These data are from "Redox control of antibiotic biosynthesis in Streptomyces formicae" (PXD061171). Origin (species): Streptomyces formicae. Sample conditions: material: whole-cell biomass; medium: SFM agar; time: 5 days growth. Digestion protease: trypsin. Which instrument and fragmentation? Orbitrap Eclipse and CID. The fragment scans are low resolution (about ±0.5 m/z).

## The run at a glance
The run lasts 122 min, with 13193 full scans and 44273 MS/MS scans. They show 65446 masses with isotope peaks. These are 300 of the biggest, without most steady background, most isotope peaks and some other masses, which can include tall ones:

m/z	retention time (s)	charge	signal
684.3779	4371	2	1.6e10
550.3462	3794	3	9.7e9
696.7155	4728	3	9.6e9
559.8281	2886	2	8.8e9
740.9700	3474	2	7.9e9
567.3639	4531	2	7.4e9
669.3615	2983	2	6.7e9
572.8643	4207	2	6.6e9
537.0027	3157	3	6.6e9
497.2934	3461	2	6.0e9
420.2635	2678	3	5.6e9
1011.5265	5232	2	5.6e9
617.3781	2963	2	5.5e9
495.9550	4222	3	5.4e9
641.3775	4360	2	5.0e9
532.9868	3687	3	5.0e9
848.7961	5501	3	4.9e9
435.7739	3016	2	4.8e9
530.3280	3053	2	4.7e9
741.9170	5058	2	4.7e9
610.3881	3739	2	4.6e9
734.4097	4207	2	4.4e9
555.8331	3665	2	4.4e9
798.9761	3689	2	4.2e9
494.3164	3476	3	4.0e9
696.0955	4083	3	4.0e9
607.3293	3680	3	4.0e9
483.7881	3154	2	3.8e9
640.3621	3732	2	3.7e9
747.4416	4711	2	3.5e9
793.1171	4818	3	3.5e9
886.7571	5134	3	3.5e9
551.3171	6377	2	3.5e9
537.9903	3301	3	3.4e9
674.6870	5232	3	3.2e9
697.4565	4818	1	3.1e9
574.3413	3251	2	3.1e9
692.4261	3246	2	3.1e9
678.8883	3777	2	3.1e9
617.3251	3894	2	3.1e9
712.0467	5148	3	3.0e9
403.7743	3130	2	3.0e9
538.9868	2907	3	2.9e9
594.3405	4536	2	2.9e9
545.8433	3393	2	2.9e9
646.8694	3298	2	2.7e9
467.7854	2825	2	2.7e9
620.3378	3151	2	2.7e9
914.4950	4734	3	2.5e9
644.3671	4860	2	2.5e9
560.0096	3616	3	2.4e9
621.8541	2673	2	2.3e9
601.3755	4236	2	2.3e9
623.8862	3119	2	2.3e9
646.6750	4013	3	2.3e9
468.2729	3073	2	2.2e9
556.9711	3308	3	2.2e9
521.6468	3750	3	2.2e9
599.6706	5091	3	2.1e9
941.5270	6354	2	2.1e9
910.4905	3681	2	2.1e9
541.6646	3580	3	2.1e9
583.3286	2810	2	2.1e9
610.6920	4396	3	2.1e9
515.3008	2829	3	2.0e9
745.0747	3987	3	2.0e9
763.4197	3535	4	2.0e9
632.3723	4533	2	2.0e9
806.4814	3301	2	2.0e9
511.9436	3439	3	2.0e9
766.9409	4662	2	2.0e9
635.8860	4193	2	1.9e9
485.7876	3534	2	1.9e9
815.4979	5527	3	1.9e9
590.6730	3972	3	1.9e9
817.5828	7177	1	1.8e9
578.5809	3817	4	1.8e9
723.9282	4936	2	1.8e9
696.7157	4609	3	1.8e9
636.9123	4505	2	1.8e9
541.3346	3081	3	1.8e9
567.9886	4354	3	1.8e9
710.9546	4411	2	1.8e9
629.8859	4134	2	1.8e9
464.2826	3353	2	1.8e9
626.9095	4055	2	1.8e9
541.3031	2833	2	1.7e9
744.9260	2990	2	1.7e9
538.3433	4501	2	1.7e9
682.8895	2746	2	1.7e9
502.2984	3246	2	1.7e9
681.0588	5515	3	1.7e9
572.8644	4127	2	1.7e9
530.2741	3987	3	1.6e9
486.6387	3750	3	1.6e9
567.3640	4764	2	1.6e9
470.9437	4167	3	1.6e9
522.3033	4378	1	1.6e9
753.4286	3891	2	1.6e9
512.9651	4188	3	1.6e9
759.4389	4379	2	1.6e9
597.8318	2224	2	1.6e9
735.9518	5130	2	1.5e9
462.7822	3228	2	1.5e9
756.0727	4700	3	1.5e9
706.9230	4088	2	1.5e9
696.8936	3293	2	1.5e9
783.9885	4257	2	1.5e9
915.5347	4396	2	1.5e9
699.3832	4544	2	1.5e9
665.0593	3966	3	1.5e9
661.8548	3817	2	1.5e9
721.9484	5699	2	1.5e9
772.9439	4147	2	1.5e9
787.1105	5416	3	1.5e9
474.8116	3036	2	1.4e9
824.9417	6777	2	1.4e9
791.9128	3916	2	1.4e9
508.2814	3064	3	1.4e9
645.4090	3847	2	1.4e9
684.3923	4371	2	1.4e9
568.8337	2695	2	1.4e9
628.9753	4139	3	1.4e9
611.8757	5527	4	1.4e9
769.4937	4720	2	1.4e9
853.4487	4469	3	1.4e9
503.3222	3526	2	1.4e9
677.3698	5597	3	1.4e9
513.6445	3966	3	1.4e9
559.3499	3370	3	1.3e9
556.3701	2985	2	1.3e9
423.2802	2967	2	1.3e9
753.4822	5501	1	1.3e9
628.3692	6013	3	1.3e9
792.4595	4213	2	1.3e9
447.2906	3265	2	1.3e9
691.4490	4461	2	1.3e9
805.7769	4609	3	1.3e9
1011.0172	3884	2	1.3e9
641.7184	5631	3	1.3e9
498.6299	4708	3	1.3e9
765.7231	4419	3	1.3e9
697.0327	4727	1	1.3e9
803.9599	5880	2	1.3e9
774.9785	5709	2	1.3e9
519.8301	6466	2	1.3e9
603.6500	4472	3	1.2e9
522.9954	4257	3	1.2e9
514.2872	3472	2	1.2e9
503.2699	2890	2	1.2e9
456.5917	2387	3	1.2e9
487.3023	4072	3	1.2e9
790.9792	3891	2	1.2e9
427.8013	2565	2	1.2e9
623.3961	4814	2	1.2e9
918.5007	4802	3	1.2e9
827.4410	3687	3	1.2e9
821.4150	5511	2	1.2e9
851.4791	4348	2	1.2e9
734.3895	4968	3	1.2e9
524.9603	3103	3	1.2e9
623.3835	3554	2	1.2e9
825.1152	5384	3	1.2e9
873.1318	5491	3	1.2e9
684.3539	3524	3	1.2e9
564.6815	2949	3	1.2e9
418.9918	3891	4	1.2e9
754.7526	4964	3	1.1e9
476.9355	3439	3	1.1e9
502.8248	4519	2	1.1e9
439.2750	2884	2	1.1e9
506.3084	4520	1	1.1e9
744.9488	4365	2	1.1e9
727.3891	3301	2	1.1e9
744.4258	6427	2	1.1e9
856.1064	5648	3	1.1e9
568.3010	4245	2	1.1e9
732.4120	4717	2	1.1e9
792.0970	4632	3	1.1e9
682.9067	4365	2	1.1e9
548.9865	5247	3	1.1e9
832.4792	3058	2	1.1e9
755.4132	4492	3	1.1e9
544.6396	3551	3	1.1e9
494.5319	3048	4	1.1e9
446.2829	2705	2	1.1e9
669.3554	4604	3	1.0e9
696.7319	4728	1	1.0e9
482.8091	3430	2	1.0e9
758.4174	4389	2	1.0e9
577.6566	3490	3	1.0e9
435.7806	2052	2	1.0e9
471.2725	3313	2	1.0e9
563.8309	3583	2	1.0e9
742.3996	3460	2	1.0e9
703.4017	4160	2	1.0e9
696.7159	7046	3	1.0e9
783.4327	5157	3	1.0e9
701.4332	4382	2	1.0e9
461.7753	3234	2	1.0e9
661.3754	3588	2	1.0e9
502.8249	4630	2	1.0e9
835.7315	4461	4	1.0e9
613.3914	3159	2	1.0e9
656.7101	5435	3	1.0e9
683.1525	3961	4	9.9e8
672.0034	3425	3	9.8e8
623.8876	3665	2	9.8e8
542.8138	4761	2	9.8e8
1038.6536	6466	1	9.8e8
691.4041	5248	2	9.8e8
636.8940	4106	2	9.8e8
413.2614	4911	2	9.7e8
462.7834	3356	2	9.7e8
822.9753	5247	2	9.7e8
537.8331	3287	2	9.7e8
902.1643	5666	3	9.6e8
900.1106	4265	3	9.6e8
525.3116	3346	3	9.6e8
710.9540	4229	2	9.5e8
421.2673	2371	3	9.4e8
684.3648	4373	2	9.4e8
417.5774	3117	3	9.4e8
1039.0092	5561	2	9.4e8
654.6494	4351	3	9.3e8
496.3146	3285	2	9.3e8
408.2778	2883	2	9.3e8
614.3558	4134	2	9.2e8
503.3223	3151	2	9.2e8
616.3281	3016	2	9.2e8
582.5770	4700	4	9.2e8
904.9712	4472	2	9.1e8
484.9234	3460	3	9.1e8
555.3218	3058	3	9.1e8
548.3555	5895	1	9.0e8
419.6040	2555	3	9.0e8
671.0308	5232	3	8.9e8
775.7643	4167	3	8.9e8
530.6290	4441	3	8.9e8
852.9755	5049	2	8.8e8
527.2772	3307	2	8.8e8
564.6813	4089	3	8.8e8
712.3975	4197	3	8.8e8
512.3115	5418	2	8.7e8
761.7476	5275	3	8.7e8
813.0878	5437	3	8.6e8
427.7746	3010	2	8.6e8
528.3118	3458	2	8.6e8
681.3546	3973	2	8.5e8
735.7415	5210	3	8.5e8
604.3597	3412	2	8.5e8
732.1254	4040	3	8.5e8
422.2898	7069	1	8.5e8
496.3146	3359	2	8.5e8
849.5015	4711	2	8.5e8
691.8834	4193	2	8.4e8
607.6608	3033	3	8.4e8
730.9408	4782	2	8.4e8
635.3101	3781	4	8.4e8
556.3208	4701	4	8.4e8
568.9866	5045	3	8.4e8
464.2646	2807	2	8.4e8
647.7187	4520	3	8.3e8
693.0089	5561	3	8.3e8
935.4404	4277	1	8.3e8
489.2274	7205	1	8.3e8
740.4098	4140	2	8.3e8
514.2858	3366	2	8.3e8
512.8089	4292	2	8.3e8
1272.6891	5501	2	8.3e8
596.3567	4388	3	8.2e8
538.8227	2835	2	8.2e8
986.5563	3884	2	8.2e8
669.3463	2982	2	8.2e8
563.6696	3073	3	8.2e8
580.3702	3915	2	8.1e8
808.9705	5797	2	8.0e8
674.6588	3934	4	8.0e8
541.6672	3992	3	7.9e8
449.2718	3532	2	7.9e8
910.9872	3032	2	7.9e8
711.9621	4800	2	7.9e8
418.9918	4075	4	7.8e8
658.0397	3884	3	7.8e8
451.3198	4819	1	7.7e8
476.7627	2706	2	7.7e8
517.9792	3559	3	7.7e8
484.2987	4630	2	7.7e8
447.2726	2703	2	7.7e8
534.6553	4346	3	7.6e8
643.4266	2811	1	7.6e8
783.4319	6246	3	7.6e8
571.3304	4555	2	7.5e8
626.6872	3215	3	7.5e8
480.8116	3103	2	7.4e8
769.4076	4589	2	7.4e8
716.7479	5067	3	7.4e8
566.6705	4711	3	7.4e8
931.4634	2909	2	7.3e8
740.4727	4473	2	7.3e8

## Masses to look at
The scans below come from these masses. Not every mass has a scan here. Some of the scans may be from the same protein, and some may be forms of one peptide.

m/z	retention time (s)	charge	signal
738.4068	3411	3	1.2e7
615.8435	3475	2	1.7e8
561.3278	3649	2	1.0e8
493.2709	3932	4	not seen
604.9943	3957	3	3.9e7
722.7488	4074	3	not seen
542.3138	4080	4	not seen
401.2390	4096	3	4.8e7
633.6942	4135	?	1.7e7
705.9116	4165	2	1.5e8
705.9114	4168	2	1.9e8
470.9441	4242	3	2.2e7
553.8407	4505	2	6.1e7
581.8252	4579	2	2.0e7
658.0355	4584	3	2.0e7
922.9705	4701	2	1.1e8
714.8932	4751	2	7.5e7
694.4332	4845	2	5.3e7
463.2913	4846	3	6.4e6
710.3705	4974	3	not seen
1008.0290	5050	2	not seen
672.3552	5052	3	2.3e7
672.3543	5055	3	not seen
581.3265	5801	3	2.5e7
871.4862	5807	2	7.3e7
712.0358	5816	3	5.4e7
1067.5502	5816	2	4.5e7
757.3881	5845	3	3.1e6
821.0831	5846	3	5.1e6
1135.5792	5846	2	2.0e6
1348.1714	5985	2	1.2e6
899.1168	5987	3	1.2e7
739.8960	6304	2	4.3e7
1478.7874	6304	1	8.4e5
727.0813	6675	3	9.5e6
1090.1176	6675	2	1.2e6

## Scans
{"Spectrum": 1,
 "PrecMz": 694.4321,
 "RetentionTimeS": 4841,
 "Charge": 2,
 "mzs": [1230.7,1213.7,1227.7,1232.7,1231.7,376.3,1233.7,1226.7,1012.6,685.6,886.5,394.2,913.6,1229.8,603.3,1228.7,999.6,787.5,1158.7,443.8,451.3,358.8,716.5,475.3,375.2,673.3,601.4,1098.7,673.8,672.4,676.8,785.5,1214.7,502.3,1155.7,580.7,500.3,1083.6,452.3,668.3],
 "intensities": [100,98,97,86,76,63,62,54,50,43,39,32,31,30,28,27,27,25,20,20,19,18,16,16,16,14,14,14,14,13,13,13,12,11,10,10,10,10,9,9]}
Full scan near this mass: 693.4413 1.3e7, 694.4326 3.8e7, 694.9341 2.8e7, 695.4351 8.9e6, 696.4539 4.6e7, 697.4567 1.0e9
Candidate sequences:
1. (+304.21)-AVQLAVLVDR (0.99)
From: Bifunctional protein PyrR (pyrR, A0A291Q3K4)
Peaks accounted for: 1213.7 b9; 376.3 b1; 1012.6 y9; 685.6 parent-H2O 2+; 886.5 b6; 913.6 y8; 603.3 b3; 999.6 b7; 787.5 b5; 716.5 b4; 475.3 b2; 601.4 y5; 1098.7 b8; 672.4 y6; 785.5 y7; 1214.7 b9 M+1; 502.3 y4

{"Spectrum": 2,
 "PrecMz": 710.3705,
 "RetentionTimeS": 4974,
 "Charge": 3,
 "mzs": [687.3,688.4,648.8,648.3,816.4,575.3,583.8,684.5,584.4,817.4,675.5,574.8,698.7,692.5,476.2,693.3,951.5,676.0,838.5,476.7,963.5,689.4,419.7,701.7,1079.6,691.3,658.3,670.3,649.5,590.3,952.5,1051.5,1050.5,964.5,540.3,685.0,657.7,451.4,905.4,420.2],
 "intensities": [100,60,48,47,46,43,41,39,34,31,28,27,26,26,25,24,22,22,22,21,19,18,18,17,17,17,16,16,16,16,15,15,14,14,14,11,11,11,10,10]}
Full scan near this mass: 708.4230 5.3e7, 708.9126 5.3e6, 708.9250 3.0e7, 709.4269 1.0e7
Candidate sequences:
1. (+304.21)-NSANFLQSFEPSSIQR (0.99)
From: glycerophosphodiester phosphodiesterase (KY5_1352c, A0A291Q3N0)
Peaks accounted for: 687.3 y6; 648.3 b9-H2O 2+; 816.4 y7; 583.8 b8 2+; 817.4 y7 M+1; 951.5 b6; 838.5 b5; 963.5 y8; 1079.6 b7; 691.3 b4; 670.3 y6-NH3; 590.3 y5; 952.5 b6 M+1; 1050.5 y9; 964.5 y8 M+1; 657.7 b9 2+

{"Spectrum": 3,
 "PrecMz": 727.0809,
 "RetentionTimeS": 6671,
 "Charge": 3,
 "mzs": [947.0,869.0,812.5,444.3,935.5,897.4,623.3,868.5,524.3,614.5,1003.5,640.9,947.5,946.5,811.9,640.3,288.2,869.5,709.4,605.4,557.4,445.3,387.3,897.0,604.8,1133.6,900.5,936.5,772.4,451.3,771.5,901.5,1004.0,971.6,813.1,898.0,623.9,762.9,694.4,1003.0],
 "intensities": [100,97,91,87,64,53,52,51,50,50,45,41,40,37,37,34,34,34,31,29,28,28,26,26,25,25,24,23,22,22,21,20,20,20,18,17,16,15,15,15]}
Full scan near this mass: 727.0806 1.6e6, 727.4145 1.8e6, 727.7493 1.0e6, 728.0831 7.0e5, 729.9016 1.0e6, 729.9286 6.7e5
Candidate sequences:
1. (+304.21)-FLALSVSDAAEDVIGVIR (0.99)
From: Regulatory protein, LuxR:Response regulator receiver (KY5_4882, A0A291QDL5)
Peaks accounted for: 947.0 b16 2+; 869.0 b14 2+; 444.3 y4; 935.5 b6; 897.4 b15 2+; 1003.5 b17 2+; 811.9 b13 2+; 640.3 b10 2+; 288.2 y2; 557.4 y5; 445.3 y4 M+1; 387.3 y3; 604.8 b9 2+; 900.5 y8; 936.5 b6 M+1; 772.4 y15 2+; 771.5 y7; 971.6 y9; 762.9 b12 2+

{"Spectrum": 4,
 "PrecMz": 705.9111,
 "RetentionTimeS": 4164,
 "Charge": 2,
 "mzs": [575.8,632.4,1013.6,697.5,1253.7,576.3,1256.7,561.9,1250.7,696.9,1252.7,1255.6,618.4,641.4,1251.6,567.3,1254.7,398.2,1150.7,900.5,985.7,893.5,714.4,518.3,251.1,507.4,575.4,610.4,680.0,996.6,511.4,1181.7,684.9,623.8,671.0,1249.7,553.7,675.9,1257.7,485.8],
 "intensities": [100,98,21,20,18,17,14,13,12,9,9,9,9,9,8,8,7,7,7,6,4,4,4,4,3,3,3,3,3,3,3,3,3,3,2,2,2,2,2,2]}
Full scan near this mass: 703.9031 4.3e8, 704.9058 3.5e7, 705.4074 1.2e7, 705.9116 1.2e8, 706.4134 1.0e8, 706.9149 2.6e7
Candidate sequences:
1. (+304.21)-GRPVWLHIE (0.99)
From: glycerophosphodiester phosphodiesterase (KY5_1352c, A0A291Q3N0)
Peaks accounted for: 575.8 b7 2+; 632.4 b8 2+; 1013.6 b6; 696.9 parent-H2O 2+; 398.2 y3; 1150.7 b7; 900.5 b5; 985.7 a6; 893.5 y7; 714.4 b4; 518.3 b2; 507.4 b6 2+; 996.6 b6-NH3; 511.4 y4

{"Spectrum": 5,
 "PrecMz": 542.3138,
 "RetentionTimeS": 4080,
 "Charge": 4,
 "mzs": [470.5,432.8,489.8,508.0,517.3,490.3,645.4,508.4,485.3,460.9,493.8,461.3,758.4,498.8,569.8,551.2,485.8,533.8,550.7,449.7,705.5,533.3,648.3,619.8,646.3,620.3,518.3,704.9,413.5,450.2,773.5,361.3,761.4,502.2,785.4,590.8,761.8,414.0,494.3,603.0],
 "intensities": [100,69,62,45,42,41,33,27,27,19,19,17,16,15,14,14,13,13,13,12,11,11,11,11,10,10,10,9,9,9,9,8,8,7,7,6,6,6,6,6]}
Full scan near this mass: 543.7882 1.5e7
Candidate sequences:
1. (+304.21)-RLPVTDDHGLLQGVVSR (0.99)
From: Inosine-5'-monophosphate dehydrogenase (KY5_7226, A0A291QL94)
Peaks accounted for: 470.5 b10 3+; 432.8 y12 3+ or b9 3+; 508.0 b11 3+; 517.3 y5; 645.4 y6; 493.8 b6 2+; 461.3 b1; 758.4 y7; 533.8 y10 2+; 648.3 y12 2+ or b9 2+; 619.8 b8 2+; 646.3 y6 M+1; 518.3 y5 M+1; 704.9 b10 2+; 361.3 y3; 761.4 b11 2+; 590.8 y11 2+

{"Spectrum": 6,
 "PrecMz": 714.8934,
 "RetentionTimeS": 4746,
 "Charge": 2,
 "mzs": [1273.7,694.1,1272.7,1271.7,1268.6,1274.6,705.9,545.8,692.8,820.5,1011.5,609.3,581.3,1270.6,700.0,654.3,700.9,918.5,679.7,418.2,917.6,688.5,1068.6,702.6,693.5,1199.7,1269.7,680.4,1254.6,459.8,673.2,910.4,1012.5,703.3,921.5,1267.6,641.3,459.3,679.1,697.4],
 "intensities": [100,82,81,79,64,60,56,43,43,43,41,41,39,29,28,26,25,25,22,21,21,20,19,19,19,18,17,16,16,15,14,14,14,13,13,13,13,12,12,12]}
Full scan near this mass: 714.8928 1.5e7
Candidate sequences:
1. (+304.21)-LTATETFWR (0.99)
From: Trehalase (KY5_1677, A0A291Q5C8)
Peaks accounted for: 705.9 parent-H2O 2+; 820.5 b5; 1011.5 y8; 609.3 y4; 418.2 b1; 1068.6 b7; 1254.6 b8; 910.4 y7; 1012.5 y8 M+1; 921.5 b6

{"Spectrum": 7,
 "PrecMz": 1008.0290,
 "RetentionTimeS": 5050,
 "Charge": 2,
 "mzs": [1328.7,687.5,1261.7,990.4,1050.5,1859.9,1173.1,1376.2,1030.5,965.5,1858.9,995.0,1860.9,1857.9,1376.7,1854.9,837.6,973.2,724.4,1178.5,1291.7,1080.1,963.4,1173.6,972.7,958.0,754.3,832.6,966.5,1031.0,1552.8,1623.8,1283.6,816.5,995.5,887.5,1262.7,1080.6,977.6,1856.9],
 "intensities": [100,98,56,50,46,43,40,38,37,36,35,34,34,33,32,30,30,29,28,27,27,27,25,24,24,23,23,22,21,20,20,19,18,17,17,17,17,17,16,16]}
Against scan 2, this peptide measures about 114.05 Da lighter. Shared peaks include scan 2's y6, y7, y8 and y9. Shifted by that mass: scan 2's b5 to 724.4 (b4 here), b6 to 837.6 (b5 here), b7 to 965.5 (b6 here).
Candidate sequences:
1. (+304.21)-SANFLQSFEPSSIQR (0.99)
From: glycerophosphodiester phosphodiesterase (KY5_1352c, A0A291Q3N0)
Peaks accounted for: 1328.7 b9; 687.5 y6; 1050.5 y9; 965.5 b6; 837.6 b5; 724.4 b4; 1178.5 y10; 1291.7 y11; 963.4 y8; 966.5 b6 M+1; 1552.8 y13; 1623.8 y14; 816.5 y7

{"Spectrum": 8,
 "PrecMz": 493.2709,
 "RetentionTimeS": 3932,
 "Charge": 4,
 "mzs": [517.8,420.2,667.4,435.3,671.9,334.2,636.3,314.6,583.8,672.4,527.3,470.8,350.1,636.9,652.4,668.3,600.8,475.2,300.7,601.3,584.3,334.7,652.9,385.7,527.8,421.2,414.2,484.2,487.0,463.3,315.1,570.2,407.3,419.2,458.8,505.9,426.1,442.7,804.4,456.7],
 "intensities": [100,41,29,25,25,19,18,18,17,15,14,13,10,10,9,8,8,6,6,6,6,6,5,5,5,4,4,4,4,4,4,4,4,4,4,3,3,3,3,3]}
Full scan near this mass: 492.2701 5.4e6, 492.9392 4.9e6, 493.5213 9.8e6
Candidate sequences:
1. (+304.21)-DAHAAGLILHPYTMR (0.99)
From: glycerophosphodiester phosphodiesterase (KY5_1352c, A0A291Q3N0)
Peaks accounted for: 517.8 y14 3+; 420.2 b1; 667.4 y5; 435.3 b10 3+; 671.9 y12 2+; 334.2 y5 2+; 636.3 y11 2+; 314.6 b3 2+; 583.8 b9 2+; 527.3 b8 2+; 470.8 b7 2+; 350.1 b4 2+; 652.4 b10 2+; 668.3 y5 M+1; 600.8 y10 2+; 421.2 b1 M+1; 463.3 a2; 570.2 y4; 407.3 y3; 804.4 y6

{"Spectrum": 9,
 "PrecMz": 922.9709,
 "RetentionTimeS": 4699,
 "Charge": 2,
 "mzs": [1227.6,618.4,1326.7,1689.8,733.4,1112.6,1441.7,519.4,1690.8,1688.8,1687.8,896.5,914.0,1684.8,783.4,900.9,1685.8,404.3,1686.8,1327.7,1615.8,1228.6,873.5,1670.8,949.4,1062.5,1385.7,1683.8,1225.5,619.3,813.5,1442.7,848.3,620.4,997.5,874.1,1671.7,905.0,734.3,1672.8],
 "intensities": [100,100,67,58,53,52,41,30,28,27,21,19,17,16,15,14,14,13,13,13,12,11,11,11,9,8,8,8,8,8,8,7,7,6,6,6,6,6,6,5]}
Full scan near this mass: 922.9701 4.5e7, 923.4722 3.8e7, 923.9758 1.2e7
Candidate sequences:
1. (+304.21)-VDTYLTDDGTWVR (0.99)
From: Methyltransferase domain-containing protein (KY5_1944c, A0A291Q5S7)
Peaks accounted for: 1227.6 b8; 618.4 y5; 1326.7 y11; 733.4 y6; 1112.6 b7; 1441.7 y12; 519.4 b2; 896.5 b5; 914.0 parent-H2O 2+; 783.4 b4; 404.3 b1; 1327.7 y11 M+1; 1228.6 b8 M+1; 1670.8 b12; 949.4 y8; 1062.5 y9; 1385.7 b10; 1225.5 y10; 619.3 y5 M+1; 1442.7 y12 M+1; 848.3 y7; 620.4 b3; 997.5 b6; 1671.7 b12 M+1; 734.3 y6 M+1

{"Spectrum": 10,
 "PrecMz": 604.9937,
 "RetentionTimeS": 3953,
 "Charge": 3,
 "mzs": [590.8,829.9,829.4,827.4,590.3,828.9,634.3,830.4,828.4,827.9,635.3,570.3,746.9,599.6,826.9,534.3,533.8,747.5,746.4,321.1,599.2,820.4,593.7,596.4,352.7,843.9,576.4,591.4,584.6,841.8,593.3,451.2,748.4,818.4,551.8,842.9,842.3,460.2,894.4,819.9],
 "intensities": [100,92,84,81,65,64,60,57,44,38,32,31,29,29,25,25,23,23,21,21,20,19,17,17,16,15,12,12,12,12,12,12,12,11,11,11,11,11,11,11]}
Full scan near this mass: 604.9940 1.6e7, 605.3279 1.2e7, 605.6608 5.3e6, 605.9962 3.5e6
Candidate sequences:
1. (+304.21)-RNENTFLPTNFR (0.99)
From: glycerophosphodiester phosphodiesterase (KY5_1352c, A0A291Q3N0)
Peaks accounted for: 590.8 b7 2+; 634.3 y5; 635.3 y5 M+1; 746.9 b10 2+; 534.3 b6 2+; 747.5 y6; 599.2 parent-H2O 3+; 820.4 b11 2+; 352.7 b3 2+; 748.4 y6 M+1; 818.4 b4; 460.2 b5 2+; 894.4 y7

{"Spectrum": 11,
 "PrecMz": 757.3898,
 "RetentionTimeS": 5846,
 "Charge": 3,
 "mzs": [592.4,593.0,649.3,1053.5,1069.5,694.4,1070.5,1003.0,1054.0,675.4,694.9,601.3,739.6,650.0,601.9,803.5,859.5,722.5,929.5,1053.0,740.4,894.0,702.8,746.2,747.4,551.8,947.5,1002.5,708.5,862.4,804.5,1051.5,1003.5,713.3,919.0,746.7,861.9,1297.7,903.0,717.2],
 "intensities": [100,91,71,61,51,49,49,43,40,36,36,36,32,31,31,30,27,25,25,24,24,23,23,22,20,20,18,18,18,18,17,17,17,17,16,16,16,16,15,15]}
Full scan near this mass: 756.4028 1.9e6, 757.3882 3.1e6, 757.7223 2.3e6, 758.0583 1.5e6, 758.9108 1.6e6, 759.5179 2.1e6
Candidate sequences:
1. (+304.21)-TVAVAGPDSVWLDTSAETF (0.60)
From: Trehalase (KY5_1677, A0A291Q5C8), if the peptide is right
Peaks accounted for: 592.4 b10-H2O 2+; 1053.5 b18 2+; 1069.5 y9; 694.4 b11 2+; 1003.0 b17 2+; 675.4 b4; 601.3 b10 2+; 803.5 b6; 551.8 b9 2+; 804.5 b6 M+1; 746.7 b5

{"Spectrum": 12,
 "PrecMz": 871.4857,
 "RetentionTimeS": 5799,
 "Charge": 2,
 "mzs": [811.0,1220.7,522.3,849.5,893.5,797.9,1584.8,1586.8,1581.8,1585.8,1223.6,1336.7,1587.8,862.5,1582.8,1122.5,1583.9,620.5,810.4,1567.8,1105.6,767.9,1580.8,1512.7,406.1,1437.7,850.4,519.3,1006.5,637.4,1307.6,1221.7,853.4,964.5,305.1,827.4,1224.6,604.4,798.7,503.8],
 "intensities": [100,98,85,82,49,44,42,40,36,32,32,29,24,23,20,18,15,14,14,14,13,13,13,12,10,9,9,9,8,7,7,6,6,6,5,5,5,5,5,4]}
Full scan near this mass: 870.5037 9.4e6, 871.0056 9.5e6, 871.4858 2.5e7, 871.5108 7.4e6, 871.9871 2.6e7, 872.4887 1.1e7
Candidate sequences:
1. (+304.21)-TITGTDLVDSIFR (0.99)
From: Regulatory protein, LuxR:Response regulator receiver (KY5_4882, A0A291QDL5)
Peaks accounted for: 1220.7 b9; 522.3 y4; 849.5 y7; 893.5 b6; 1223.6 y11; 1336.7 y12; 862.5 parent-H2O 2+; 1122.5 y10; 620.5 b3; 1567.8 b12; 1105.6 b8; 406.1 b1; 850.4 y7 M+1; 519.3 b2; 1006.5 b7; 637.4 y5; 1307.6 b10; 1221.7 b9 M+1; 964.5 y8; 305.1 y2-NH3; 1224.6 y11 M+1

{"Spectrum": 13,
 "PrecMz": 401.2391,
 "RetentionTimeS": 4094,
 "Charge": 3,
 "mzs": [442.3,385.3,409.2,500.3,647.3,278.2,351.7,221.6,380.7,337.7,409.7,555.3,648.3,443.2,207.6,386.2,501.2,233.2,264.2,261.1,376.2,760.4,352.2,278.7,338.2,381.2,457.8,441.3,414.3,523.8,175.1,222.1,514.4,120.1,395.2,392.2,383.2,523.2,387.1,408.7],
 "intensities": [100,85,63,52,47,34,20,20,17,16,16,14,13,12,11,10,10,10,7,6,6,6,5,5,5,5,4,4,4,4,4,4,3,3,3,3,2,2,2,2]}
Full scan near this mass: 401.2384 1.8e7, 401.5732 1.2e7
Candidate sequences:
1. (+304.21)-HLFDPLR (0.99)
From: DNA double-strand break repair Rad50 ATPase (KY5_6483, A0A291QIF9)
Peaks accounted for: 442.3 b1; 385.3 y3; 409.2 b4 2+; 500.3 y4; 647.3 y5; 278.2 b2 2+; 351.7 b3 2+; 221.6 b1 2+; 380.7 y6 2+; 555.3 b2; 648.3 y5 M+1; 443.2 b1 M+1; 386.2 y3 M+1; 501.2 y4 M+1; 760.4 y6; 457.8 b5 2+; 414.3 a1; 175.1 y1; 514.4 b6 2+; 120.1 imm(F)

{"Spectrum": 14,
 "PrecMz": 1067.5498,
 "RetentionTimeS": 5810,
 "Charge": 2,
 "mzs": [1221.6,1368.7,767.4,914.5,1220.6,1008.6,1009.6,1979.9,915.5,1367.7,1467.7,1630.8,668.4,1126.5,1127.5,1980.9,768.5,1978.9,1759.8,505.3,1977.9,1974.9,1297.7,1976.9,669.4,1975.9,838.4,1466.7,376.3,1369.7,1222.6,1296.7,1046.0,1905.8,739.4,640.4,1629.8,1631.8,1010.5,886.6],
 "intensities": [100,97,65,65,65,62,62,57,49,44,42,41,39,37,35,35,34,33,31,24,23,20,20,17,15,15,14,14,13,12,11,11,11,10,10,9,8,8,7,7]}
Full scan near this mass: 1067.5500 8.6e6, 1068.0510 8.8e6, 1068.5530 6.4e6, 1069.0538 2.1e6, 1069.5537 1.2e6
Candidate sequences:
1. (+304.21)-AEYVFPDAVWTQTFR (0.99)
From: Methyltransferase domain-containing protein (KY5_1944c, A0A291Q5S7)
Peaks accounted for: 767.4 b4; 914.5 b5; 1220.6 y10; 1008.6 y8; 1367.7 y11; 668.4 b3; 1126.5 b7; 768.5 b4 M+1; 505.3 b2; 669.4 b3 M+1; 838.4 y6; 1466.7 y12; 376.3 b1; 1296.7 b9; 739.4 a4; 640.4 a3; 1629.8 y13; 886.6 a5

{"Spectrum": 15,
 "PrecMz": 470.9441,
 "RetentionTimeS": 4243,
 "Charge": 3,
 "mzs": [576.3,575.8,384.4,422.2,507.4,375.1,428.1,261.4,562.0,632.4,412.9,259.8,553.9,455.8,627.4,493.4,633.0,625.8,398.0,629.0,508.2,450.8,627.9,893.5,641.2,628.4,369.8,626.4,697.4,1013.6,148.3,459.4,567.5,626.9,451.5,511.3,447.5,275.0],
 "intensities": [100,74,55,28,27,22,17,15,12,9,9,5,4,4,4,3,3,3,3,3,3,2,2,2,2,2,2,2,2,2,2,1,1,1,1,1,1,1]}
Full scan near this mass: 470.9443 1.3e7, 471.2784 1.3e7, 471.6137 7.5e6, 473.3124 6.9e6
Same neutral mass as scan 4, in a different charge state. The peaks in common include scan 4's b6, b6 2+, b7 2+, b8 2+, y3, y4 and y7.
Candidate sequences:
1. (+304.21)-GRPVWLHIE (0.99)
From: glycerophosphodiester phosphodiesterase (KY5_1352c, A0A291Q3N0)
Peaks accounted for: 576.3 b7 2+; 384.4 b7 3+; 422.2 b8 3+; 507.4 b6 2+; 261.4 y2; 632.4 b8 2+; 259.8 b2 2+; 398.0 y3; 450.8 b5 2+; 893.5 y7; 1013.6 b6; 511.3 y4

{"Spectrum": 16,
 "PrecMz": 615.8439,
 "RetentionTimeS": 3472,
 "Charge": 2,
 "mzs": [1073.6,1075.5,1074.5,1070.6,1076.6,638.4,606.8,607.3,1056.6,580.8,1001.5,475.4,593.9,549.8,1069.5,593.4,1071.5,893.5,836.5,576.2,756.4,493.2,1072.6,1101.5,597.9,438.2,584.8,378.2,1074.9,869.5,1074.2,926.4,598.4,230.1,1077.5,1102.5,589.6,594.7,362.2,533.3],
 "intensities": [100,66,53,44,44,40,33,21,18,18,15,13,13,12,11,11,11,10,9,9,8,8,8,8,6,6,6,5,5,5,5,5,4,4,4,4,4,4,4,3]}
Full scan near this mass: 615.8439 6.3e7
Candidate sequences:
1. (+304.21)-GLYPTGYR (0.99)
From: Putative isobutyryl-CoA mutase, chain B (KY5_5538, A0A291QGA9)
Peaks accounted for: 638.4 b3; 606.8 parent-H2O 2+; 1056.6 b7; 475.4 b2; 593.4 y5; 893.5 b6; 836.5 b5; 576.2 y5-NH3; 756.4 y6; 378.2 y3-NH3; 869.5 y7; 362.2 b1

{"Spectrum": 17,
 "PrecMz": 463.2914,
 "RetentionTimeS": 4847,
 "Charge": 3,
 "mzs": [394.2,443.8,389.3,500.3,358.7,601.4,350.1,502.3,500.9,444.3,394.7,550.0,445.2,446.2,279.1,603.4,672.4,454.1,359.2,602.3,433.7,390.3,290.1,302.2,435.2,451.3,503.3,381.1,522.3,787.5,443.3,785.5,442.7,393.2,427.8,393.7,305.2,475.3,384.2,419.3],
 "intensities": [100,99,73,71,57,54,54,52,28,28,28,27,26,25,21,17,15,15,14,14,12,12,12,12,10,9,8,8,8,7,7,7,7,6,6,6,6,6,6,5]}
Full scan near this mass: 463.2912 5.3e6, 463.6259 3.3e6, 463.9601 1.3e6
Same neutral mass as scan 1, at another charge and at about the same time. Shared peaks include scan 1's b2, b3, b5, y4, y5, y6 and y7.
Candidate sequences:
1. (+304.21)-AVQLAVLVDR (0.99)
From: Bifunctional protein PyrR (pyrR, A0A291Q3K4)
Peaks accounted for: 394.2 b5 2+; 443.8 b6 2+; 389.3 y3; 500.3 b7 2+; 601.4 y5; 502.3 y4; 550.0 b8 2+; 603.4 b3; 672.4 y6; 602.3 y5 M+1; 390.3 y3 M+1; 290.1 y2; 503.3 y4 M+1; 787.5 b5; 785.5 y7; 393.2 y7 2+; 475.3 b2; 384.2 y7-H2O 2+

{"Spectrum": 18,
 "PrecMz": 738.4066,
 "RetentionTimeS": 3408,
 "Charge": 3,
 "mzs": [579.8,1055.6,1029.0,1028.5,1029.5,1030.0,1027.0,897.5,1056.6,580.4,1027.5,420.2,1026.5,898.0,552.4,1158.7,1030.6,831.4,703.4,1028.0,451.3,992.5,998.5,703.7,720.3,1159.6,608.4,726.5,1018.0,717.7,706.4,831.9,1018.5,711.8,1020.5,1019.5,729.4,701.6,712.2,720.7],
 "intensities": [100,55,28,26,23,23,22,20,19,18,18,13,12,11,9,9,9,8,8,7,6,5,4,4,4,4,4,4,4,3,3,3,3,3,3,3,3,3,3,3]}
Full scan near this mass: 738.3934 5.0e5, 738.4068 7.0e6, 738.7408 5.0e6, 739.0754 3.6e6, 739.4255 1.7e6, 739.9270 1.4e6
Candidate sequences:
1. (+304.21)-DGRPVITDGPYGETK(+304.21) (0.90)
From: YCII-related domain-containing protein (KY5_0326, A0A291Q1H8)
Peaks accounted for: 579.8 b8 2+; 1055.6 y7; 897.5 y14 2+; 1056.6 y7 M+1; 420.2 b1; 552.4 y2; 1158.7 b8; 831.4 b13 2+; 451.3 y1; 998.5 y6; 1159.6 b8 M+1; 608.4 b9 2+; 729.4 b11-H2O 2+

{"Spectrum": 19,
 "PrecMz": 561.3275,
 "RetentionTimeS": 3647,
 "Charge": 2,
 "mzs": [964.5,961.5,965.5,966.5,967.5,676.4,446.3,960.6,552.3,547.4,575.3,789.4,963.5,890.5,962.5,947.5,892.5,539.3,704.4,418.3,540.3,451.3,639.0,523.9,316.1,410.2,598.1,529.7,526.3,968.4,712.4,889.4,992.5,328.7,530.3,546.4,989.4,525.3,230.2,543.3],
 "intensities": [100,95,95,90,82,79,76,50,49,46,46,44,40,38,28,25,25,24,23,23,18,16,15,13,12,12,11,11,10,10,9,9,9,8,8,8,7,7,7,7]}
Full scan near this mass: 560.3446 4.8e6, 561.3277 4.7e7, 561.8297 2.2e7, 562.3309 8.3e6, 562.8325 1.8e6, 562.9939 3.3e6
Candidate sequences:
1. (+304.21)-LEEITGR (0.80)
2. (+304.21)-LEELTGR (0.15)
From: Bifunctional protein PyrR (pyrR, A0A291Q3K4)
Fragments explained for the first candidate: 676.4 b3; 446.3 y4; 552.3 parent-H2O 2+; 547.4 b2; 575.3 y5; 789.4 b4; 890.5 b5; 947.5 b6; 704.4 y6; 418.3 b1; 316.1 y3-NH3; 530.3 b2-NH3

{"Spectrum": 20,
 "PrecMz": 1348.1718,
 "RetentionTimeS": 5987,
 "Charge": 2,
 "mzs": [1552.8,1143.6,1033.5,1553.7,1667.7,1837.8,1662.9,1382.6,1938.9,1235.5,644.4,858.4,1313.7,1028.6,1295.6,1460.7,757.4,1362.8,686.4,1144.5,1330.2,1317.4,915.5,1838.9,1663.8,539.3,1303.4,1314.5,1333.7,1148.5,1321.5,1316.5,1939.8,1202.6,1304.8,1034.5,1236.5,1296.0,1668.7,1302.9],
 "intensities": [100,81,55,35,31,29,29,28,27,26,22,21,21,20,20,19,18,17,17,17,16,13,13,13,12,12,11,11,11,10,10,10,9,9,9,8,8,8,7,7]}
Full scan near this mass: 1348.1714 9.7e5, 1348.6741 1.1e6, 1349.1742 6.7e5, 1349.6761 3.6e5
Candidate sequences:
1. (+304.21)-AYFATGIDGLFSDNC(+57.02)DTALLAR (0.99)
From: glycerophosphodiester phosphodiesterase (KY5_1352c, A0A291Q3N0)
Peaks accounted for: 1552.8 y14; 1143.6 b8; 1033.5 y9; 1553.7 y14 M+1; 1667.7 y15; 1837.8 y17; 1662.9 b13; 1382.6 y12; 1938.9 y18; 1235.5 y11; 644.4 y6; 858.4 b5; 1313.7 b10; 1028.6 b7; 1295.6 b10-H2O; 1460.7 b11; 757.4 b4; 686.4 b3; 1144.5 b8 M+1; 915.5 b6; 1838.9 y17 M+1; 1663.8 b13 M+1; 539.3 b2; 1314.5 b10 M+1; 1148.5 y10; 1939.8 y18 M+1; 1034.5 y9 M+1; 1236.5 y11 M+1; 1668.7 y15 M+1

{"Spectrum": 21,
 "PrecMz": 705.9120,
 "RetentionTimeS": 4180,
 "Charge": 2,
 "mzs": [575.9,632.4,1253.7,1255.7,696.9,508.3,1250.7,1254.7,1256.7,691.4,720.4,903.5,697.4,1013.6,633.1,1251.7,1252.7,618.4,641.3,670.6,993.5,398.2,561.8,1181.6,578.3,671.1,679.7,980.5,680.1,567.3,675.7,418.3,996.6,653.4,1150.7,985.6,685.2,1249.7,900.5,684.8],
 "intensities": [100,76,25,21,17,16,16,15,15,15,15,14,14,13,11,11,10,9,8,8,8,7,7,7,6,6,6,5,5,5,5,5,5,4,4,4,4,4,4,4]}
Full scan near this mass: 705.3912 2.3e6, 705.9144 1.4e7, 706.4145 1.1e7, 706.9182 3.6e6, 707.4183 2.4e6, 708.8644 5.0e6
Same neutral mass as scan 15, in a different charge state. Shared peaks include that scan's b6, b7 2+, b8 2+ and y3.
Candidate sequences:
1. (+304.21)-GRPVWLHIE (0.98)
From: glycerophosphodiester phosphodiesterase (KY5_1352c, A0A291Q3N0)
Peaks accounted for: 575.9 b7 2+; 632.4 b8 2+; 696.9 parent-H2O 2+; 1013.6 b6; 398.2 y3; 996.6 b6-NH3; 1150.7 b7; 985.6 a6; 900.5 b5

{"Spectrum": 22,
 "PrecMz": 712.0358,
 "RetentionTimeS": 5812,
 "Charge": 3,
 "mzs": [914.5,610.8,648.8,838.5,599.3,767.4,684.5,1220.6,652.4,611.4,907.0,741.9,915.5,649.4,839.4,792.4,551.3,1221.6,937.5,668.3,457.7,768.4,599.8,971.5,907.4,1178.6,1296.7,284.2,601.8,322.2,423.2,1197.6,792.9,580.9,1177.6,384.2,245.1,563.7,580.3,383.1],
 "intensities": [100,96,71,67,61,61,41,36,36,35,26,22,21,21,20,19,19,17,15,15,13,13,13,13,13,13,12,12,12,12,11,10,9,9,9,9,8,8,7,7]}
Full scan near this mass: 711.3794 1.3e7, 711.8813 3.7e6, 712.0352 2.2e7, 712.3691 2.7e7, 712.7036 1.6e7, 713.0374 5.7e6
Same neutral mass as scan 14, at another charge and at about the same time. Shared peaks include that scan's b3, b4, b5, b9, y6 and y10.
Candidate sequences:
1. (+304.21)-AEYVFPDAVWTQTFR (0.99)
From: Methyltransferase domain-containing protein (KY5_1944c, A0A291Q5S7)
Peaks accounted for: 914.5 b5; 610.8 y10 2+; 648.8 b9 2+; 838.5 y6; 599.3 b8 2+; 767.4 b4; 684.5 y11 2+; 1220.6 y10; 652.4 y5; 907.0 b13 2+; 741.9 b10 2+; 915.5 b5 M+1; 839.4 y6 M+1; 792.4 b11 2+; 551.3 y4; 1221.6 y10 M+1; 937.5 y7; 668.3 b3; 768.4 b4 M+1; 971.5 b14-H2O 2+; 1296.7 b9; 601.8 y10-H2O 2+; 322.2 y2; 423.2 y3; 1197.6 b8; 384.2 b4 2+; 563.7 b7 2+

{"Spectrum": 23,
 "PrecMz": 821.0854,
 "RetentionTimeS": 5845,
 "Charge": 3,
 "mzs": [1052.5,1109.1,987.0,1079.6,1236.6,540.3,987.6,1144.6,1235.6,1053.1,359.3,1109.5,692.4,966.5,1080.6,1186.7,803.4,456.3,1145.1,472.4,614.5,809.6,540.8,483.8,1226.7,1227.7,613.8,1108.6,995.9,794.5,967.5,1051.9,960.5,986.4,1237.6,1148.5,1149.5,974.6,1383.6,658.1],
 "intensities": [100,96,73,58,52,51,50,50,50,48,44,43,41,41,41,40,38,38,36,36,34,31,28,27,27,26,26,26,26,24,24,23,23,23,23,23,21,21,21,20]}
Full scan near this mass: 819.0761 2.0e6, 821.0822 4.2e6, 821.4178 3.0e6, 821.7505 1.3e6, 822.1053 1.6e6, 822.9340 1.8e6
Against scan 20, the neutral mass is about 234.09 Da lighter. Recurring here: that scan's y10 and y11. Moved by the same mass: that scan's b7 to 794.5 (b5 here), b10 to 1079.6 (b8 here), b11 to 1226.7 (b9 here).
Candidate sequences:
1. (+304.21)-FATGIDGLFSDNC(+57.02)DTALLAR (0.90)
From: glycerophosphodiester phosphodiesterase (KY5_1352c, A0A291Q3N0)
Peaks accounted for: 1079.6 b8; 1144.6 b19 2+; 1235.6 y11; 359.3 y3; 966.5 b7; 1080.6 b8 M+1; 472.4 y4; 483.8 b7 2+; 1226.7 b9; 1227.7 b9 M+1; 613.8 b9 2+; 1108.6 b18 2+; 995.9 b16 2+; 794.5 b5; 967.5 b7 M+1; 1051.9 b17 2+; 986.4 b16-H2O 2+; 1148.5 y10

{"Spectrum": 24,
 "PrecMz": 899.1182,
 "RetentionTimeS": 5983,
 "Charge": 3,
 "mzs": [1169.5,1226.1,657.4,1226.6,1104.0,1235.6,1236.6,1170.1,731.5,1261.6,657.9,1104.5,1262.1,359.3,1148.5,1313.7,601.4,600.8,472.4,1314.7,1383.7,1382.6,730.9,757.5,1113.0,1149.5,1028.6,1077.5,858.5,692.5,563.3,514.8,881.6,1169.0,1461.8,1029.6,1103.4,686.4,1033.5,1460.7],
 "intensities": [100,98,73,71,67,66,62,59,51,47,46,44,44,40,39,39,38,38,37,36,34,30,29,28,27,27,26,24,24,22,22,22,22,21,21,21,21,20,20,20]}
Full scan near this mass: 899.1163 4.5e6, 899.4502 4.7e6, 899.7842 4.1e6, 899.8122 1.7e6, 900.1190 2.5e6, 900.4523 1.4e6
Same neutral mass as scan 20, in a different charge state and at about the same time. The peaks in common include that scan's b5, b7, b10, b11, y9, y10, y11 and y12.
Candidate sequences:
1. (+304.21)-AYFATGIDGLFSDNC(+57.02)DTALLAR (0.90)
From: glycerophosphodiester phosphodiesterase (KY5_1352c, A0A291Q3N0)
Peaks accounted for: 1169.5 b19 2+; 1226.1 b20 2+; 1235.6 y11; 1236.6 y11 M+1; 1261.6 b21 2+; 359.3 y3; 1148.5 y10; 1313.7 b10; 472.4 y4; 1314.7 b10 M+1; 1382.6 y12; 730.9 b11 2+; 757.5 b4; 1113.0 b18 2+; 1149.5 y10 M+1; 1028.6 b7; 1077.5 b17 2+; 858.5 b5; 514.8 b7 2+; 1461.8 b11 M+1; 1029.6 b7 M+1; 1103.4 b18-H2O 2+; 686.4 b3; 1033.5 y9; 1460.7 b11

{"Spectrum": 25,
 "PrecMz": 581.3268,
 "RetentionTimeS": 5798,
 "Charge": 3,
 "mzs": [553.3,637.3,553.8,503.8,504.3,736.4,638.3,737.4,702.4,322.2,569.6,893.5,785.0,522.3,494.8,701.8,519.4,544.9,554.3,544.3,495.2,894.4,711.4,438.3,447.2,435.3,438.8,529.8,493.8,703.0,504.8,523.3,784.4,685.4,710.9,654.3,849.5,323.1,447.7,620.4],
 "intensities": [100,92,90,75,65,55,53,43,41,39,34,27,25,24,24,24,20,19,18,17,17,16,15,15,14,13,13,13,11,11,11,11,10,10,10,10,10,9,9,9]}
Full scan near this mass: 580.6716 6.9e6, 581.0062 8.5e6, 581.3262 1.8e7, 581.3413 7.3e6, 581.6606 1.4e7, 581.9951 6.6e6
The same neutral mass as scan 12, in a different charge state and at about the same time. Shared peaks include scan 12's b2, b3, b6, y4, y5 and y7.
Candidate sequences:
1. (+304.21)-TITGTDLVDSIFR (0.99)
From: Regulatory protein, LuxR:Response regulator receiver (KY5_4882, A0A291QDL5)
Peaks accounted for: 553.3 b8 2+; 637.3 y5; 503.8 b7 2+; 736.4 y6; 322.2 y2; 893.5 b6; 522.3 y4; 494.8 b7-H2O 2+; 519.4 b2; 544.3 b8-H2O 2+; 894.4 b6 M+1; 438.3 b6-H2O 2+; 447.2 b6 2+; 435.3 y3; 523.3 y4 M+1; 784.4 b12 2+; 710.9 b11 2+; 654.3 b10 2+; 849.5 y7; 620.4 b3

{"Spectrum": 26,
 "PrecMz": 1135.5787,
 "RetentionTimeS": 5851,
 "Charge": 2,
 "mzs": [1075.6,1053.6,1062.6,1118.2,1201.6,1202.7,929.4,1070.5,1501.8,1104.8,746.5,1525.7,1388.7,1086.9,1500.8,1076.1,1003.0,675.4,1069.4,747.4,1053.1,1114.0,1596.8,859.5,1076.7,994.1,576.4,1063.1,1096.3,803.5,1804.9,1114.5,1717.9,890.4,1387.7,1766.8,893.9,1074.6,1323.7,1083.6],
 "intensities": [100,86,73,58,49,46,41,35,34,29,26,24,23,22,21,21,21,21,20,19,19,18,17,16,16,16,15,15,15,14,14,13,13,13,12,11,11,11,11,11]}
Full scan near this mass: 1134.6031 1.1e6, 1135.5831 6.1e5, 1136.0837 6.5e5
Candidate sequences:
1. (+304.21)-TVAVAGPDSVWLDTSAETF (0.90)
From: Trehalase (KY5_1677, A0A291Q5C8)
Peaks accounted for: 1201.6 b10; 1202.7 b10 M+1; 746.5 b5; 1500.8 b12; 675.4 b4; 1069.4 y9; 576.4 b3; 803.5 b6; 1387.7 b11; 1074.6 a9

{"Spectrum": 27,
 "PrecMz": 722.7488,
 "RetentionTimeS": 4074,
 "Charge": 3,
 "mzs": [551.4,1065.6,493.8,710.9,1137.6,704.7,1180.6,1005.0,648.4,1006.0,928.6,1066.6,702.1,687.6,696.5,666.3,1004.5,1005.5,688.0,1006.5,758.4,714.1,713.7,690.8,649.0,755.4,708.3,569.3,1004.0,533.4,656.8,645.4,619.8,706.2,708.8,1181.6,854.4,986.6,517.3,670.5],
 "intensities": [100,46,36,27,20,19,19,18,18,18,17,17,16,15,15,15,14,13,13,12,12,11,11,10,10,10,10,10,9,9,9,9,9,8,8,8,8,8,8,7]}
The same neutral mass as scan 5, at another charge and at about the same time. Recurring here: scan 5's b6 2+, b8 2+, y5, y6, y7 and y10 2+.
Candidate sequences:
1. (+304.21)-RLPVTDDHGLLQGVVSR (0.99)
From: Inosine-5'-monophosphate dehydrogenase (KY5_7226, A0A291QL94)
Peaks accounted for: 551.4 b7 2+; 1065.6 y10; 493.8 b6 2+; 1180.6 y11; 648.4 y12 2+ or b9 2+; 928.6 y9; 1066.6 y10 M+1; 758.4 y7; 533.4 y10 2+; 645.4 y6; 619.8 b8 2+; 1181.6 y11 M+1; 986.6 b6; 517.3 y5

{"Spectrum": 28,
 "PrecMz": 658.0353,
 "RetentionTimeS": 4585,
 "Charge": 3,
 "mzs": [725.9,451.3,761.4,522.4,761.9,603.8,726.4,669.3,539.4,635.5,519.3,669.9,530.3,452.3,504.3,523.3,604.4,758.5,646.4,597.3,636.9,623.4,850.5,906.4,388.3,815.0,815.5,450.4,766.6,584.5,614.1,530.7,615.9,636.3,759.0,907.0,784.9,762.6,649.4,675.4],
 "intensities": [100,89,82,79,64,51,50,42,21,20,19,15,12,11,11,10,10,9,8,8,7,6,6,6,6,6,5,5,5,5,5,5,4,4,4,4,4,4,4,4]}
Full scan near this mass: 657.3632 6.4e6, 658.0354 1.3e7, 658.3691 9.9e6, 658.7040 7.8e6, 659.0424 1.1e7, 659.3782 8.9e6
Candidate sequences:
1. (+304.21)-VTAVDESAEMLAK(+304.21) (0.99)
From: Methyltransferase domain-containing protein (KY5_1944c, A0A291Q5S7)
Peaks accounted for: 725.9 b11 2+; 451.3 y1; 761.4 b12 2+; 522.4 y2; 603.8 b9 2+; 669.3 b10 2+; 539.4 b8 2+; 635.5 y3; 530.3 b8-H2O 2+; 452.3 y1 M+1; 523.3 y2 M+1; 766.6 y4; 636.3 y3 M+1; 784.9 y12 2+; 649.4 y9 2+; 675.4 b4

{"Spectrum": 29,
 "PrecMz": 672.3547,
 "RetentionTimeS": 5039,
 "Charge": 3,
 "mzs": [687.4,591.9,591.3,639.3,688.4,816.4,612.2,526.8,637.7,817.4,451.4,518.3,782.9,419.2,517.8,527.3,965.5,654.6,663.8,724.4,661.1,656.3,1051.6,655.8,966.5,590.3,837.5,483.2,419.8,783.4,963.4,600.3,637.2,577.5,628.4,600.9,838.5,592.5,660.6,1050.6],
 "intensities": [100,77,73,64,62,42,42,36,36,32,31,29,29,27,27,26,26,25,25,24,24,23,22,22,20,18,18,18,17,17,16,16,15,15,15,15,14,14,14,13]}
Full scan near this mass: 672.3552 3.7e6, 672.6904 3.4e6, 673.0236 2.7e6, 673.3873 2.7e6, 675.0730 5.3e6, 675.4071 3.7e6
Same neutral mass as scan 7, in a different charge state and at about the same time. Shared peaks include that scan's b4, b5, b6, y6, y7, y8 and y9.
Candidate sequences:
1. (+304.21)-SANFLQSFEPSSIQR (0.99)
From: glycerophosphodiester phosphodiesterase (KY5_1352c, A0A291Q3N0)
Peaks accounted for: 687.4 y6; 591.3 b8-H2O 2+; 816.4 y7; 526.8 b7 2+; 965.5 b6; 724.4 b4; 966.5 b6 M+1; 590.3 y5; 837.5 b5; 963.4 y8; 600.3 b8 2+; 577.5 b3; 1050.6 y9

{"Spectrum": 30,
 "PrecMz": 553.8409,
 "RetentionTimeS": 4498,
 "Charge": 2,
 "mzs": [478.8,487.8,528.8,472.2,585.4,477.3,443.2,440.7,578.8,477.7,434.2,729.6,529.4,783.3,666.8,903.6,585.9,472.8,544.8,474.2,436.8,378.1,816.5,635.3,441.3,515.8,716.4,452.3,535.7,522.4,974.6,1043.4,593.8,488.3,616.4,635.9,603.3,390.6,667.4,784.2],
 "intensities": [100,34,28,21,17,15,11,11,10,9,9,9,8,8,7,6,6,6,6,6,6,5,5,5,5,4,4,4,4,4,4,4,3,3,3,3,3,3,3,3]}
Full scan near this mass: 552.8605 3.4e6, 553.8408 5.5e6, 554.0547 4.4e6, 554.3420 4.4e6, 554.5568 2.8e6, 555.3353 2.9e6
Candidate sequences:
1. (+304.21)-VVLLSSAN (0.85)
From: glycerophosphodiester phosphodiesterase (KY5_1352c, A0A291Q3N0)
Peaks accounted for: 729.6 b4; 903.6 b6; 474.2 y5-NH3; 378.1 y4; 816.5 b5; 974.6 b7; 616.4 b3

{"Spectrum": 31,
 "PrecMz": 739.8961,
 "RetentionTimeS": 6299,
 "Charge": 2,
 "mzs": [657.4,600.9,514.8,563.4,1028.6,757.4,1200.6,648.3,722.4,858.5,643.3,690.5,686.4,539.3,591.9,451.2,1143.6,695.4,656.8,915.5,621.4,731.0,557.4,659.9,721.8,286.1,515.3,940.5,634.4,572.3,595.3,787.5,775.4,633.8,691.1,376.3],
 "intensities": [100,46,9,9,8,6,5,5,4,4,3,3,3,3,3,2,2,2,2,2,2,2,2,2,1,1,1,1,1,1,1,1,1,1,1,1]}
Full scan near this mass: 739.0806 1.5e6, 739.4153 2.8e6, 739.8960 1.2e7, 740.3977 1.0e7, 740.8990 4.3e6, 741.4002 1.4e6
Relative to scan 20, this peptide measures about 1216.55 Da lighter. Shared peaks include that scan's b2, b3, b4, b5, b6, b7 and b8. Moved by the same mass: scan 20's y15 to 451.2 (y4 here), y18 to 722.4 (y7 here).
Candidate sequences:
1. (+304.21)-AYFATGIDGLF (0.90)
From: glycerophosphodiester phosphodiesterase (KY5_1352c, A0A291Q3N0)
Peaks accounted for: 514.8 b7 2+; 1028.6 b7; 757.4 b4; 1200.6 b9; 722.4 y7; 858.5 b5; 686.4 b3; 539.3 b2; 451.2 y4; 1143.6 b8; 915.5 b6; 775.4 y8-H2O; 376.3 b1

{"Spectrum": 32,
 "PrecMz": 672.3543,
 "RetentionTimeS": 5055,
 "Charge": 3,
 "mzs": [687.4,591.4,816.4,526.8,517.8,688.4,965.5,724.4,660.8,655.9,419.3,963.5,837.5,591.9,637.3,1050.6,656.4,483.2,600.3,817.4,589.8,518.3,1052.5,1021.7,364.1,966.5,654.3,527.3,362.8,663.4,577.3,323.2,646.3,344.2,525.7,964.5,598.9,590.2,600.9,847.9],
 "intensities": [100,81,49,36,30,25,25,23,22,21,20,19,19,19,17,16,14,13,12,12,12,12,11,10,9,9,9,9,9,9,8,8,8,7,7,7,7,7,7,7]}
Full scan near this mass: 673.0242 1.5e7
Same precursor as scan 29 and at about the same time. The peaks in common include that scan's b6, b7 2+, b8 2+, y5, y6, y7, y8 and y9.
Candidate sequences:
1. (+304.21)-SANFLQSFEPSSIQR (0.99)
From: glycerophosphodiester phosphodiesterase (KY5_1352c, A0A291Q3N0)
Peaks accounted for: 687.4 y6; 591.4 b8-H2O 2+; 816.4 y7; 526.8 b7 2+; 688.4 y6 M+1; 965.5 b6; 724.4 b4; 655.9 b9-H2O 2+; 419.3 b5 2+; 963.5 y8; 837.5 b5; 637.3 y11-H2O 2+; 1050.6 y9; 600.3 b8 2+; 817.4 y7 M+1; 589.8 y10 2+; 1052.5 b7; 966.5 b6 M+1; 577.3 b3; 646.3 y11 2+; 344.2 y6 2+; 525.7 y9 2+; 964.5 y8 M+1; 590.2 y5; 847.9 b13-H2O 2+

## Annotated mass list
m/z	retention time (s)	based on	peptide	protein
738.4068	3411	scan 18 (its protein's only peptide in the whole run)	(+304.21)-DGRPVITDGPYGETK(+304.21)	YCII-related domain-containing protein (A0A291Q1H8) (rests on one peptide)
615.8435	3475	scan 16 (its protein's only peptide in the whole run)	(+304.21)-GLYPTGYR	Putative isobutyryl-CoA mutase, chain B (A0A291QGA9) (rests on one peptide)
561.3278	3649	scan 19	(+304.21)-LEEITGR (I or L uncertain)	pyrR
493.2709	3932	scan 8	(+304.21)-DAHAAGLILHPYTMR	glycerophosphodiester phosphodiesterase (A0A291Q3N0)
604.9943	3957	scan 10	(+304.21)-RNENTFLPTNFR	glycerophosphodiester phosphodiesterase (A0A291Q3N0)
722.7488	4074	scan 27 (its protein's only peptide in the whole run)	(+304.21)-RLPVTDDHGLLQGVVSR	Inosine-5'-monophosphate dehydrogenase (A0A291QL94) (rests on one peptide)
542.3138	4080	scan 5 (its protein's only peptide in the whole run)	(+304.21)-RLPVTDDHGLLQGVVSR	Inosine-5'-monophosphate dehydrogenase (A0A291QL94) (rests on one peptide)
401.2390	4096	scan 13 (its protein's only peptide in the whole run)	(+304.21)-HLFDPLR	DNA double-strand break repair Rad50 ATPase (A0A291QIF9) (rests on one peptide)
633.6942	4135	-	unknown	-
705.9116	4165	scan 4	(+304.21)-GRPVWLHIE	glycerophosphodiester phosphodiesterase (A0A291Q3N0)
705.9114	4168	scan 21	(+304.21)-GRPVWLHIE	glycerophosphodiester phosphodiesterase (A0A291Q3N0)
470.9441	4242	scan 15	(+304.21)-GRPVWLHIE	glycerophosphodiester phosphodiesterase (A0A291Q3N0)
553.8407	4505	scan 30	(+304.21)-VVLLSSAN	glycerophosphodiester phosphodiesterase (A0A291Q3N0)
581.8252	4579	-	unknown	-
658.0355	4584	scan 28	(+304.21)-VTAVDESAEMLAK(+304.21)	Methyltransferase domain-containing protein (A0A291Q5S7)
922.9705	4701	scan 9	(+304.21)-VDTYLTDDGTWVR	Methyltransferase domain-containing protein (A0A291Q5S7)
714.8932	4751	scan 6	(+304.21)-LTATETFWR	Trehalase (A0A291Q5C8)
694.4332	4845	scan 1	(+304.21)-AVQLAVLVDR	pyrR
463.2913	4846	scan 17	(+304.21)-AVQLAVLVDR	pyrR
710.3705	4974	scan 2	(+304.21)-NSANFLQSFEPSSIQR	glycerophosphodiester phosphodiesterase (A0A291Q3N0)
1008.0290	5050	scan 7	(+304.21)-SANFLQSFEPSSIQR	glycerophosphodiester phosphodiesterase (A0A291Q3N0)
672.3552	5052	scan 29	(+304.21)-SANFLQSFEPSSIQR	glycerophosphodiester phosphodiesterase (A0A291Q3N0)
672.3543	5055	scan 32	(+304.21)-SANFLQSFEPSSIQR	glycerophosphodiester phosphodiesterase (A0A291Q3N0)
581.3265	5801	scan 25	(+304.21)-TITGTDLVDSIFR	Regulatory protein, LuxR:Response regulator receiver (A0A291QDL5)
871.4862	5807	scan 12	(+304.21)-TITGTDLVDSIFR	Regulatory protein, LuxR:Response regulator receiver (A0A291QDL5)
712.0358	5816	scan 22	(+304.21)-AEYVFPDAVWTQTFR	Methyltransferase domain-containing protein (A0A291Q5S7)
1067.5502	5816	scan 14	(+304.21)-AEYVFPDAVWTQTFR	Methyltransferase domain-containing protein (A0A291Q5S7)
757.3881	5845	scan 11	(+304.21)-TVAVAGPDSVWLDTSAETF (uncertain)	Trehalase (A0A291Q5C8), if the peptide is right
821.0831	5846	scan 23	(+304.21)-FATGIDGLFSDNC(+57.02)DTALLAR	glycerophosphodiester phosphodiesterase (A0A291Q3N0)
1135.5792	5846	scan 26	(+304.21)-TVAVAGPDSVWLDTSAETF	Trehalase (A0A291Q5C8)
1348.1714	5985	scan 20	(+304.21)-AYFATGIDGLFSDNC(+57.02)DTALLAR	glycerophosphodiester phosphodiesterase (A0A291Q3N0)
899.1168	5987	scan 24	(+304.21)-AYFATGIDGLFSDNC(+57.02)DTALLAR	glycerophosphodiester phosphodiesterase (A0A291Q3N0)
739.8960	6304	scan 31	(+304.21)-AYFATGIDGLF	glycerophosphodiester phosphodiesterase (A0A291Q3N0)
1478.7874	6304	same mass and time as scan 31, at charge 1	(+304.21)-AYFATGIDGLF	glycerophosphodiester phosphodiesterase (A0A291Q3N0)
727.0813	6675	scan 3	(+304.21)-FLALSVSDAAEDVIGVIR	Regulatory protein, LuxR:Response regulator receiver (A0A291QDL5)
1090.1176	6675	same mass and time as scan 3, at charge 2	(+304.21)-FLALSVSDAAEDVIGVIR	Regulatory protein, LuxR:Response regulator receiver (A0A291QDL5)

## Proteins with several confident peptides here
- Scans 1, 17 and 19: 2 peptides of Bifunctional protein PyrR (pyrR, A0A291Q3K4). These scans cover residues 62-68 and 135-144 of its 190 residues.
- Scans 2, 4, 7, 8, 10, 15, 20, 21, 23, 24, 29, 30, 31 and 32: 9 peptides of glycerophosphodiester phosphodiesterase (KY5_1352c, A0A291Q3N0). These scans cover residues 194-202, 233-248, 258-265, 324-349 and 366-387 of its 393 residues.
- Scans 3, 12 and 25: 2 peptides of Regulatory protein, LuxR:Response regulator receiver (KY5_4882, A0A291QDL5). These scans cover residues 107-124 and 134-146 of its 241 residues.
- Scans 6 and 26: 2 peptides of Trehalase (KY5_1677, A0A291Q5C8). These scans cover residues 143-161 and 202-210 of its 601 residues. Scan 11 may belong here too.
- Scans 9, 14, 22 and 28: 3 peptides of Methyltransferase domain-containing protein (KY5_1944c, A0A291Q5S7). These scans cover residues 70-82, 183-197 and 217-229 of its 233 residues.